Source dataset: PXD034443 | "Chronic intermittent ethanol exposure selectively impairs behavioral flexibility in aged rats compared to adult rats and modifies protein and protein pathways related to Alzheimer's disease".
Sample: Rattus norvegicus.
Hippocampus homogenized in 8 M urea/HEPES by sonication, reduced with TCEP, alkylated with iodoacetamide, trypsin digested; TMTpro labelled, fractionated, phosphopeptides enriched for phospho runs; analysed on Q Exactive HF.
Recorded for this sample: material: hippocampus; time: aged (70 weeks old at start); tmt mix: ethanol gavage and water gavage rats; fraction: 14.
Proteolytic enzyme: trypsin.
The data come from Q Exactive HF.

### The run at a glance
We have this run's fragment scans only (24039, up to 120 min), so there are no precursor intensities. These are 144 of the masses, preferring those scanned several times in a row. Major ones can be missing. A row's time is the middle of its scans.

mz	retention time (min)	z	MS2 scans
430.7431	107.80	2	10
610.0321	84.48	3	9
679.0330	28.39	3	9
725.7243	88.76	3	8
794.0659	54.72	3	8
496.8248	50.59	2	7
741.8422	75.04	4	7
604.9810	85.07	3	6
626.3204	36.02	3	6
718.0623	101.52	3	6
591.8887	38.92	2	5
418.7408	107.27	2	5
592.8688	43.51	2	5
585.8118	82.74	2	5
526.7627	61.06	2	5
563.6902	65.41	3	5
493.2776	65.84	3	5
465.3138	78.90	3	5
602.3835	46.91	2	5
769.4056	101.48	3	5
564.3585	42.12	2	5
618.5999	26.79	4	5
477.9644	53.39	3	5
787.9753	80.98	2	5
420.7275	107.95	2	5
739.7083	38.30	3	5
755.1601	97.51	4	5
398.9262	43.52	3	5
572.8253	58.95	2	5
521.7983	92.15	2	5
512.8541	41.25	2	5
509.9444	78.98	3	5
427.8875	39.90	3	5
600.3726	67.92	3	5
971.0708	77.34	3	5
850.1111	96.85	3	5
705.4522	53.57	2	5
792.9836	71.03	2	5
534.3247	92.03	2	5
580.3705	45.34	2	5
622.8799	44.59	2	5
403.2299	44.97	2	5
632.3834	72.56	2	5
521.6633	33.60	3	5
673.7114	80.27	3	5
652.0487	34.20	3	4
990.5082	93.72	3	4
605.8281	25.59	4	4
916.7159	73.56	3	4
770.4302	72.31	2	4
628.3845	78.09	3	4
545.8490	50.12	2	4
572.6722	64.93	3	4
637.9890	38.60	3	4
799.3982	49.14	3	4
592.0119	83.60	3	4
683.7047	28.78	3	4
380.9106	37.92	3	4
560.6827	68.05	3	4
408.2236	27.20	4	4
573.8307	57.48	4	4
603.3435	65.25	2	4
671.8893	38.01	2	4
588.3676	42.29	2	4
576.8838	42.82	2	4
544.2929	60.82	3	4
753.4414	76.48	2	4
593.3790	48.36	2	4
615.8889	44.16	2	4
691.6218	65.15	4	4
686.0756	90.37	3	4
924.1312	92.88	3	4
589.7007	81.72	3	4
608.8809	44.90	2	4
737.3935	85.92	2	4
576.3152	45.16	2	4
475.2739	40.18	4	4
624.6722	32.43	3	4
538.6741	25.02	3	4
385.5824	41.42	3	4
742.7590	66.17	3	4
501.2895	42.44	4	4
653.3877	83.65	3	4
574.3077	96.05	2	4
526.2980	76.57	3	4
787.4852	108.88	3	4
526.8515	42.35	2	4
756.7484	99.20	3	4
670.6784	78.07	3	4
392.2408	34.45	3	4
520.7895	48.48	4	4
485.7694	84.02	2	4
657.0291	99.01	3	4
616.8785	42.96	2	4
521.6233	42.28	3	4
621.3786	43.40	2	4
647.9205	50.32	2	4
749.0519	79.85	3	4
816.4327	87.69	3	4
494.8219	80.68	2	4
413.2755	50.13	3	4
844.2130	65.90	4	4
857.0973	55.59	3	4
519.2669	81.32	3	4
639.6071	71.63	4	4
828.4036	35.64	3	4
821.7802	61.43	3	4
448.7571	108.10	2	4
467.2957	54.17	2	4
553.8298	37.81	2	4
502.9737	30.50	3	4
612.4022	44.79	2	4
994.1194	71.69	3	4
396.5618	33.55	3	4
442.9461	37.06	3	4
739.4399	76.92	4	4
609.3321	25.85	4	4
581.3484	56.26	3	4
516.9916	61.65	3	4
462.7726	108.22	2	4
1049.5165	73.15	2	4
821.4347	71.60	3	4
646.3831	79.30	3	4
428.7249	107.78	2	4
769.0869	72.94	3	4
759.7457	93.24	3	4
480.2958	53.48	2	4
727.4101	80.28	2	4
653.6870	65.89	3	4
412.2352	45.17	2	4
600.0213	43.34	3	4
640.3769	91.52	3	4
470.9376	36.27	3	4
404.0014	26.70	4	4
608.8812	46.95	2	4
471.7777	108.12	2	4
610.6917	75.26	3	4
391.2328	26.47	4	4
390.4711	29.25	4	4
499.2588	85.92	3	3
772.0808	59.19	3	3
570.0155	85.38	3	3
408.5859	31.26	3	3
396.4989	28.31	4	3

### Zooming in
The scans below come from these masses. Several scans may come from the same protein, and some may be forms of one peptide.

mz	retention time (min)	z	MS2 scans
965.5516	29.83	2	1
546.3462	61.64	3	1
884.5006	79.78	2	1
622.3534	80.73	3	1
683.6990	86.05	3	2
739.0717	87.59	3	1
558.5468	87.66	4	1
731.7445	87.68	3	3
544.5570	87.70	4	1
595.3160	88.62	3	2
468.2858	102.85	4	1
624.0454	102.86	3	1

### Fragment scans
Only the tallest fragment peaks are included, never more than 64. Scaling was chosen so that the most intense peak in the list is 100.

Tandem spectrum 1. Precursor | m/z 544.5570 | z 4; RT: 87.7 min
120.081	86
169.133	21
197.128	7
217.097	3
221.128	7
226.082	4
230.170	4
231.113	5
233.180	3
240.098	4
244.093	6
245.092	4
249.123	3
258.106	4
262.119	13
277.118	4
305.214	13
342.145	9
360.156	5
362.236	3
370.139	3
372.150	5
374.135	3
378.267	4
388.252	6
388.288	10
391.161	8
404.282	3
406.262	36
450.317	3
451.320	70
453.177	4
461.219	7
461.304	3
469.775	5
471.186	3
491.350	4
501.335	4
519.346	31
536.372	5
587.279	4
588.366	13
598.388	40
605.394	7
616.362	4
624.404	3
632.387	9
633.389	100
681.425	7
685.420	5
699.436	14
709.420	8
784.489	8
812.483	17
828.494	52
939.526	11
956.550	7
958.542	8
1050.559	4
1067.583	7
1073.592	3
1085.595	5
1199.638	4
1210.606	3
Peak annotations:
451.320 → y1
598.388 → y2
681.425 → y3
828.494 → y4
956.550 → y5
1085.595 → y6
1199.638 → y7
406.262 → b1
519.346 → b2
633.389 → b3
939.526 → y5-17
469.775 → y5-18^2
1067.583 → y6-18
501.335 → b2-18
616.362 → b3-17
812.483 → b5-17
1073.592 → b7-17
378.267 → a1
491.350 → a2
605.394 → a3
169.133 → int. PV-28
197.128 → int. PV
226.082 → int. NE-18
231.113 → int. FT[Dehydrated]
240.098 → int. EQ-18
244.093 → int. NE
258.106 → int. EQ
262.119 → int. FN
372.150 → int. NEQ
391.161 → int. FNE
587.279 → int. PVFNE
120.081 → immonium F
305.214 → tag ion
Possible peptides: {"[TMTpro]-TLNPVFNEQFT[Dehydrated]FK[TMTpro]": 0.55}
Protein: Synaptotagmin-1 (Syt1, P21707), if the peptide is right

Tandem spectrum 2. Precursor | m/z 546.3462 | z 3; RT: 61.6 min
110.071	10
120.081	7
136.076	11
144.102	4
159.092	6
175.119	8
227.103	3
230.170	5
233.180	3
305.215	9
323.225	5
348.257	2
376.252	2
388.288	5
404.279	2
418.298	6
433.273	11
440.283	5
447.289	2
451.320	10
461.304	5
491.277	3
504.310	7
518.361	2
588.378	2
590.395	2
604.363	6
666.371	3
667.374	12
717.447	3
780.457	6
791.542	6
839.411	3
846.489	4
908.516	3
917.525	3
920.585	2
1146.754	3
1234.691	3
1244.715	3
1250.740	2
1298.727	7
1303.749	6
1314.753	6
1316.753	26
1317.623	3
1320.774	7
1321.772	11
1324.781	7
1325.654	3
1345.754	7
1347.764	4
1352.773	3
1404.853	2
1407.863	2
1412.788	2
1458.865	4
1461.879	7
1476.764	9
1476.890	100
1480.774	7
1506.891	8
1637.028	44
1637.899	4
Peak annotations:
175.119 → y1
791.542 → y4
920.585 → y5
1146.754 → y7
491.277 → b2
604.363 → b3
717.447 → b4
846.489 → b5
917.525 → b6
590.395 → y2-17
1637.028 → p
305.215 → tag ion
Possible peptides: {"[TMTpro]-GELLEAIK[TMTpro]R": 0.90}
Protein: Superoxide dismutase [Mn], mitochondrial (Sod2, P07895)

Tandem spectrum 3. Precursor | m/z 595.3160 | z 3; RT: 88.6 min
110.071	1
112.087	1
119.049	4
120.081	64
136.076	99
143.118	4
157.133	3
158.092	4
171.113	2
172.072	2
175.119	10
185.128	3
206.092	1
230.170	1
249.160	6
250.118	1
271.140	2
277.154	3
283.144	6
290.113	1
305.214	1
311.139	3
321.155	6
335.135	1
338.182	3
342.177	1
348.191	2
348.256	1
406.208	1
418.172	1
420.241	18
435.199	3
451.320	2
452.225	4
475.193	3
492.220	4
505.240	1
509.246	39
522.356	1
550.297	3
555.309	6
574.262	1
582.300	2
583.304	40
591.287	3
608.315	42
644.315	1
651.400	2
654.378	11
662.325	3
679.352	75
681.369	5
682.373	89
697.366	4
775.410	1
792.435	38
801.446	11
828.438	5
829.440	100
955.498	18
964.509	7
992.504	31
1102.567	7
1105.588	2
Peak annotations:
175.119 → y1
338.182 → y2
452.225 → y3
509.246 → y4
608.315 → y5
679.352 → y6
792.435 → y7
955.498 → y8
1102.567 → y9
420.241 → b1
583.304 → b2
682.373 → b3
829.440 → b4
992.504 → b5
1105.588 → b6
158.092 → y1-17
321.155 → y2-17
435.199 → y3-17
492.220 → y4-17
591.287 → y5-17
662.325 → y6-17
775.410 → y7-17
555.309 → a2
654.378 → a3
801.446 → a4
964.509 → a5
143.118 → int. AV-28
157.133 → int. LA-28
171.113 → int. AV
172.072 → int. GN
185.128 → int. LA
249.160 → int. YL-28
271.140 → int. VGN
277.154 → int. YL
283.144 → int. FY-28
311.139 → int. FY
335.135 → int. GNY
342.177 → int. AVGN
348.191 → int. YLA
112.087 → immonium R-17
120.081 → immonium F
136.076 → immonium Y
305.214 → tag ion
Possible peptides: {"[TMTpro]-DYVFYLAVGNYR": 0.99}
Protein: Mitochondrial fission 1 protein (Fis1, P84817)

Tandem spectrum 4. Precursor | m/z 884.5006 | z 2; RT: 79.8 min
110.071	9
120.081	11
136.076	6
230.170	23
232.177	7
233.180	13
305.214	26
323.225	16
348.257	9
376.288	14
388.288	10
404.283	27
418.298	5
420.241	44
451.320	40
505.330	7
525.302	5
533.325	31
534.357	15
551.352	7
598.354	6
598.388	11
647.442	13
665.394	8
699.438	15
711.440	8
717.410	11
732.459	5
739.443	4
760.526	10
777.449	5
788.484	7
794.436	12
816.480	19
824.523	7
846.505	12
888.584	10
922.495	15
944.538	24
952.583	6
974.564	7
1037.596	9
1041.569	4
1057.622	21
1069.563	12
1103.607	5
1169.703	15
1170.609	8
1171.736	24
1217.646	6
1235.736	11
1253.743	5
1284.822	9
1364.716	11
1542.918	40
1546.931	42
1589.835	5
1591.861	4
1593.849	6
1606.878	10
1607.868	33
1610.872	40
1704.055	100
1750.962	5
Peak annotations:
451.320 → y1
598.388 → y2
699.438 → y3
846.505 → y4
974.564 → y5
1103.607 → y6
1217.646 → y7
1364.716 → y8
404.283 → b1
551.352 → b2
665.394 → b3
794.436 → b4
922.495 → b5
1069.563 → b6
1170.609 → b7
376.288 → a1
1041.569 → a6
120.081 → immonium F
305.214 → tag ion
Possible peptides: {"[TMTpro]-VFNEQFTFK[TMTpro]": 0.99}
Protein: Synaptotagmin-1 (Syt1, P21707)

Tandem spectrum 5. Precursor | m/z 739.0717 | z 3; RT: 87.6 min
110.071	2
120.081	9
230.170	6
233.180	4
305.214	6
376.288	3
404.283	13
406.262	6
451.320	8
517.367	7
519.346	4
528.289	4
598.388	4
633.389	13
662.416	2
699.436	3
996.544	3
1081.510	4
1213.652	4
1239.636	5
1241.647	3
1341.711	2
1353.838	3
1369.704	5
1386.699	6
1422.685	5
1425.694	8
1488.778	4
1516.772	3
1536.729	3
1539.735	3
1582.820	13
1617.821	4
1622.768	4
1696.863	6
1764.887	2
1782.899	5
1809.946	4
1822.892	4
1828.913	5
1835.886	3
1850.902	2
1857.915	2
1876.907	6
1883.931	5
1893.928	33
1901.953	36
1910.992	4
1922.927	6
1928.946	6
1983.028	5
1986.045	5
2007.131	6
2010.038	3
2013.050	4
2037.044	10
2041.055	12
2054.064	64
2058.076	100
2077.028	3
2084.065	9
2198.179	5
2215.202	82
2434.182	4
Relative to scan 4, this peptide measures about 447.21 Da heavier. Shared peaks include scan 4's y1, y2 and y3. Moved by the same mass: that scan's b4 to 1241.647 (b8 here), b5 to 1369.704 (b9 here), b6 to 1516.772 (b10 here), b7 to 1617.821 (b11 here).
Peak annotations:
451.320 → y1
598.388 → y2
699.436 → y3
1239.636 → y7
1386.699 → y8
1582.820 → y10
1696.863 → y11
1809.946 → y12
406.262 → b1
519.346 → b2
633.389 → b3
1241.647 → b8
1369.704 → b9
1516.772 → b10
1617.821 → b11
1764.887 → b12
1213.652 → a8
1341.711 → a9
1488.778 → a10
2215.202 → p
120.081 → immonium F
305.214 → tag ion
Possible peptides: {"[TMTpro]-TLNPVFNEQFTFK[TMTpro] and a sodium ion in place of a proton (+21.982 Da), position not fixed by the fragments": 0.90}
Protein: Synaptotagmin-1 (Syt1, P21707)

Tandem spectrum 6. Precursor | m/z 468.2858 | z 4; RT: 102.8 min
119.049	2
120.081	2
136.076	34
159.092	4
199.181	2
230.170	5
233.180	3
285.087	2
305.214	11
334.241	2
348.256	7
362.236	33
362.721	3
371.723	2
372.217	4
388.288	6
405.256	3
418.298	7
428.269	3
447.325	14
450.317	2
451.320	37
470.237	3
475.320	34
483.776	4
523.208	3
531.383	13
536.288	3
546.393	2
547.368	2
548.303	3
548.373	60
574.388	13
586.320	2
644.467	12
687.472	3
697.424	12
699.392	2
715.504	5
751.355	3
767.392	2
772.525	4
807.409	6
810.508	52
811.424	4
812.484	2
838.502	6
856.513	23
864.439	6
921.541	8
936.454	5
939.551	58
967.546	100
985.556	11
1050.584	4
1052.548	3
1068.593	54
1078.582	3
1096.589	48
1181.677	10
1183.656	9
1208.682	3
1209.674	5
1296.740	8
Peak annotations:
451.320 → y1
548.373 → y2
1183.656 → y7
1296.740 → y8
362.236 → b1
475.320 → b2
574.388 → b3
687.472 → b4
967.546 → b6
1096.589 → b7
1209.674 → b8
1078.582 → b7-18
334.241 → a1
447.325 → a2
546.393 → a3
939.551 → a6
1068.593 → a7
1181.677 → a8
523.208 → int. LLE[Cation:Ca]E
305.214 → tag ion
Possible peptides: {"[TMTpro]-GIVLLEELLPK[TMTpro], carrying a calcium ion in place of two protons (+37.947 Da) at an undetermined site": 0.90}
Protein: Mitochondrial fission 1 protein (Fis1, P84817)

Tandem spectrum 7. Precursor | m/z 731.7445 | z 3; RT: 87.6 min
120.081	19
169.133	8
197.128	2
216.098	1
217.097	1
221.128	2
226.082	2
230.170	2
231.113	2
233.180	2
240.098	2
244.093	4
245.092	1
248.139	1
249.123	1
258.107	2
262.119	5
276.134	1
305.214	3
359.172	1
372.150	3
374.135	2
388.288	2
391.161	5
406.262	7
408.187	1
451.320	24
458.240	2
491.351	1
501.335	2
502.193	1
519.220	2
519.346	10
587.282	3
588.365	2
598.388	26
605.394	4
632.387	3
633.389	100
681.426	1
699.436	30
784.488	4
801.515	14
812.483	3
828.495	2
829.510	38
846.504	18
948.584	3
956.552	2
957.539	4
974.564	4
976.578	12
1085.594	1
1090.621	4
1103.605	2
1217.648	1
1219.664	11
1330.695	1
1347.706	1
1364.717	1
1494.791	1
Against scan 5, this peptide measures about 21.98 Da lighter. The peaks in common include scan 5's b1, b2, b3, y1, y2 and y3. Moved by the same mass: scan 5's b8 to 1219.664, b10 to 1494.791, y7 to 1217.648, y8 to 1364.717.
Peak annotations:
451.320 → y1
598.388 → y2
699.436 → y3
846.504 → y4
974.564 → y5
1103.605 → y6
1217.648 → y7
1364.717 → y8
406.262 → b1
519.346 → b2
633.389 → b3
829.510 → b5
976.578 → b6
1090.621 → b7
1219.664 → b8
1494.791 → b10
681.426 → y3-18
828.495 → y4-18
956.552 → y5-18
957.539 → y5-17
1085.594 → y6-18
501.335 → b2-18
812.483 → b5-17
1330.695 → b9-17
491.351 → a2
605.394 → a3
801.515 → a5
948.584 → a6
169.133 → int. PV-28
197.128 → int. PV
216.098 → int. NE-28
221.128 → int. FT-28
226.082 → int. NE-18
231.113 → int. FT-18
240.098 → int. EQ-18
244.093 → int. NE
248.139 → int. QF-28
249.123 → int. FT
258.107 → int. EQ
262.119 → int. FN
276.134 → int. QF
372.150 → int. NEQ
391.161 → int. FNE
458.240 → int. NPVF
519.220 → int. FNEQ
587.282 → int. PVFNE
120.081 → immonium F
305.214 → tag ion
Possible peptides: {"[TMTpro]-TLNPVFNEQFTFK[TMTpro]": 0.99}
Protein: Synaptotagmin-1 (Syt1, P21707)

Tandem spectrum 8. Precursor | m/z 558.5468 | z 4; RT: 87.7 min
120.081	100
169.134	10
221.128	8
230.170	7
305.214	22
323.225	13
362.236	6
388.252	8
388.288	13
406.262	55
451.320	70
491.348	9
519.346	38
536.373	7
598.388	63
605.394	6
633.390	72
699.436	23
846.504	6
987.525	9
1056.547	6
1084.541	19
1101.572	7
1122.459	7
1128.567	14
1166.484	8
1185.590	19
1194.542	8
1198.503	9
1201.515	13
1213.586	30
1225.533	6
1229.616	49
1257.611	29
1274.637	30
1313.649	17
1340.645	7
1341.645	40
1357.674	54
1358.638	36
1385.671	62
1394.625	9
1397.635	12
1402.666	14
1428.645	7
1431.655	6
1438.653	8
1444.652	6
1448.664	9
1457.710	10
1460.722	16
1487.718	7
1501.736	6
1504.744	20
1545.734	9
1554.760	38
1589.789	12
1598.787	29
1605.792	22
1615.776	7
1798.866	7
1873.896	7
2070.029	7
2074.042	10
Against scan 7, the neutral mass is about 37.95 Da heavier. Recurring here: scan 7's b1, b2, b3, y1, y2, y3 and y4. Shifted by that mass: that scan's b8 to 1257.611, y8 to 1402.666.
Peak annotations:
451.320 → y1
598.388 → y2
699.436 → y3
846.504 → y4
1402.666 → y8
1501.736 → y9
1598.787 → y10
406.262 → b1
519.346 → b2
633.390 → b3
1257.611 → b8
1385.671 → b9
1615.776 → b11-18
491.348 → a2
605.394 → a3
1229.616 → a8
1357.674 → a9
120.081 → immonium F
305.214 → tag ion
Possible peptides: {"[TMTpro]-TLNPVFNEQFTFK[TMTpro] plus a calcium ion in place of two protons (+37.947 Da), site not determined": 0.90}
Protein: Synaptotagmin-1 (Syt1, P21707)

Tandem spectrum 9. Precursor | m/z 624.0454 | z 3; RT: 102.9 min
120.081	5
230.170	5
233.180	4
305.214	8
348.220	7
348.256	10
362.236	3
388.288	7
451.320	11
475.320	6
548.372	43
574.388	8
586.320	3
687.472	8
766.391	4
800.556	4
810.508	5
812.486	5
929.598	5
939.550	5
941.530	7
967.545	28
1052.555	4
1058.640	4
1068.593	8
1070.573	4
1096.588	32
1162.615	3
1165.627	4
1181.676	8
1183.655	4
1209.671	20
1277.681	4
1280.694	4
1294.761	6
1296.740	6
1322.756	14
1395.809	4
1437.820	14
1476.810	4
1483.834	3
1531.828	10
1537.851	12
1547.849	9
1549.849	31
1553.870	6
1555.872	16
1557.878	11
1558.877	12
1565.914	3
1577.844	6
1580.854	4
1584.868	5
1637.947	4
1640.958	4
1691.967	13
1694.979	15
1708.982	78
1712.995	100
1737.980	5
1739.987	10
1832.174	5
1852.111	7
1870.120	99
The same neutral mass and time as scan 6, whose b3, b4, b6, b7, b8, y2, y7 and y8 recur. So this is probably the same peptide, though this scan can't settle it alone.
Peak annotations: -
Possible peptides: unassigned

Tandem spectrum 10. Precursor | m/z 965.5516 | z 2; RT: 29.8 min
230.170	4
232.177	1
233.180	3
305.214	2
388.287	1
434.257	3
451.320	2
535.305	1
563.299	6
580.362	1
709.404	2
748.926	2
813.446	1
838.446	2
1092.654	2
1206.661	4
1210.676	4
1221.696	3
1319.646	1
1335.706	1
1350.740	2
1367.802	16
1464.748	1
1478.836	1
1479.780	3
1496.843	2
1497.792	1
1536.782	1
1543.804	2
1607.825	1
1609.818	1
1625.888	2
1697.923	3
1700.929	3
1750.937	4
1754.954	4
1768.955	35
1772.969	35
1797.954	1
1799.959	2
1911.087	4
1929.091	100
Peak annotations:
451.320 → y1
580.362 → y2
709.404 → y3
838.446 → y4
1367.802 → y6
1496.843 → y7
748.926 → y7^2
434.257 → b1
563.299 → b2
1092.654 → b4
1221.696 → b5
1350.740 → b6
1479.780 → b7
1478.836 → y7-18
535.305 → a2
305.214 → tag ion
Possible peptides: {"[TMTpro]-EEPK[TMTpro]EEEK[TMTpro]": 0.99}
Protein: Synaptotagmin-1 (Syt1, P21707)

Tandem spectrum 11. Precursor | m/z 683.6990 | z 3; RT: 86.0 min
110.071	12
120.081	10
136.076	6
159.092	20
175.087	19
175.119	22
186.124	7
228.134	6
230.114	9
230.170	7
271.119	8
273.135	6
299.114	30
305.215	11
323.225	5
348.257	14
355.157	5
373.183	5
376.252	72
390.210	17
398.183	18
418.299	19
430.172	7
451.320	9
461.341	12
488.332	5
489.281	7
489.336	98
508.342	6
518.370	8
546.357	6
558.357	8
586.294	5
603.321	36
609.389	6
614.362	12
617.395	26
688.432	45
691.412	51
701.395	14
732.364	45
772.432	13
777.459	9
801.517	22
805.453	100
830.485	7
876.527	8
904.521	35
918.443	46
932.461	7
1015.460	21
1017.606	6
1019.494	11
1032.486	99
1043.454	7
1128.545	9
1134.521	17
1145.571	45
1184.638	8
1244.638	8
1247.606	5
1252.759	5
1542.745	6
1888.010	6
Peak annotations:
175.119 → y1
390.210 → y3
489.281 → y4
603.321 → y5
732.364 → y6
918.443 → y7
1032.486 → y8
1145.571 → y9
1244.638 → y10
376.252 → b1
489.336 → b2
691.412 → b3
805.453 → b4
904.521 → b5
1017.606 → b6
373.183 → y3-17
586.294 → y5-17
1015.460 → y8-17
1128.545 → y9-17
1542.745 → y12-18
348.257 → a1
461.341 → a2
777.459 → a4
876.527 → a5
228.134 → int. IN
430.172 → int. NWE
159.092 → immonium W
305.215 → tag ion
Possible peptides: {"[TMTpro]-AIW[Oxidation]NVINWENVSQR": 0.90}
Protein: Superoxide dismutase [Mn], mitochondrial (Sod2, P07895)

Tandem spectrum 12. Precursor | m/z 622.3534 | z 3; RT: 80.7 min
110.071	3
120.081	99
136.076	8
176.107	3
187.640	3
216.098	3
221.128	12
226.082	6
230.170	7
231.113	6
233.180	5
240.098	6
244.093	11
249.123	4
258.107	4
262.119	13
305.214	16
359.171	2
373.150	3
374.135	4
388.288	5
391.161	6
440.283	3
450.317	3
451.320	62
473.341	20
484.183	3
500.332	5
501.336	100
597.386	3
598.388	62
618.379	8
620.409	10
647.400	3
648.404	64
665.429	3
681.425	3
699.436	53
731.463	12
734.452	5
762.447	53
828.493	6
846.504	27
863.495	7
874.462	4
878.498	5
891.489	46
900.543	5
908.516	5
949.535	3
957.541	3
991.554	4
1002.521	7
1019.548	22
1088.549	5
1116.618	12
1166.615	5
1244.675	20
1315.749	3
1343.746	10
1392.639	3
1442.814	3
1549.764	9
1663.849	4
Relative to scan 4, this peptide measures about 97.05 Da heavier. Shared peaks include that scan's y1, y2, y3 and y4. Shifted by that mass: scan 4's b1 to 501.336 (b2 here), b2 to 648.404 (b3 here), b3 to 762.447 (b4 here), b4 to 891.489 (b5 here), b5 to 1019.548 (b6 here).
Peak annotations:
451.320 → y1
598.388 → y2
699.436 → y3
846.504 → y4
501.336 → b2
648.404 → b3
762.447 → b4
891.489 → b5
1019.548 → b6
1166.615 → b7
681.425 → y3-18
828.493 → y4-18
957.541 → y5-17
874.462 → b5-17
1002.521 → b6-17
473.341 → a2
620.409 → a3
734.452 → a4
863.495 → a5
991.554 → a6
216.098 → int. NE-28
221.128 → int. FT-28
226.082 → int. NE-18
231.113 → int. FT-18
240.098 → int. EQ-18
244.093 → int. NE
249.123 → int. FT
258.107 → int. EQ
262.119 → int. FN
373.150 → int. FNE-18
391.161 → int. FNE
120.081 → immonium F
305.214 → tag ion
Possible peptides: {"[TMTpro]-PVFNEQFTFK[TMTpro]": 0.99}
Protein: Synaptotagmin-1 (Syt1, P21707)

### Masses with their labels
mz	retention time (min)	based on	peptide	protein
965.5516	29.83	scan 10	[TMTpro]-EEPK[TMTpro]EEEK[TMTpro]	Syt1
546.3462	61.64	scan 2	[TMTpro]-GELLEAIK[TMTpro]R	Sod2
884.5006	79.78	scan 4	[TMTpro]-VFNEQFTFK[TMTpro]	Syt1
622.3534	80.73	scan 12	[TMTpro]-PVFNEQFTFK[TMTpro]	Syt1
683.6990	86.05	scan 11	[TMTpro]-AIW[Oxidation]NVINWENVSQR	Sod2
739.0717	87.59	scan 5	[TMTpro]-TLNPVFNEQFTFK[TMTpro] plus a sodium ion in place of a proton (+21.982 Da), site not determined	Syt1
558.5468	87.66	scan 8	[TMTpro]-TLNPVFNEQFTFK[TMTpro], carrying a calcium ion in place of two protons (+37.947 Da) at an undetermined site	Syt1
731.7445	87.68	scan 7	[TMTpro]-TLNPVFNEQFTFK[TMTpro]	Syt1
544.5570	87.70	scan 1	[TMTpro]-TLNPVFNEQFT[Dehydrated]FK[TMTpro] (uncertain)	Syt1, if the peptide is right
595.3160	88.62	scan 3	[TMTpro]-DYVFYLAVGNYR	Fis1
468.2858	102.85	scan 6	[TMTpro]-GIVLLEELLPK[TMTpro], carrying a calcium ion in place of two protons (+37.947 Da) at an undetermined site	Fis1
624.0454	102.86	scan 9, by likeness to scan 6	[TMTpro]-GIVLLEELLPK[TMTpro] plus a calcium ion in place of two protons (+37.947 Da), site not determined	Fis1

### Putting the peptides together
- Scans 2 and 11: 2 peptides of Superoxide dismutase [Mn], mitochondrial (Sod2, P07895). These scans cover residues 115-123 and 203-216 of its 222 residues.
- Scans 3 and 6: 2 peptides of Mitochondrial fission 1 protein (Fis1, P84817). These scans cover residues 54-64 and 72-83 of its 152 residues.
- Scans 4, 5, 7, 8, 10 and 12: 4 peptides of Synaptotagmin-1 (Syt1, P21707). These scans cover residues 134-141 and 201-213 of its 421 residues. Scan 1 may belong here too.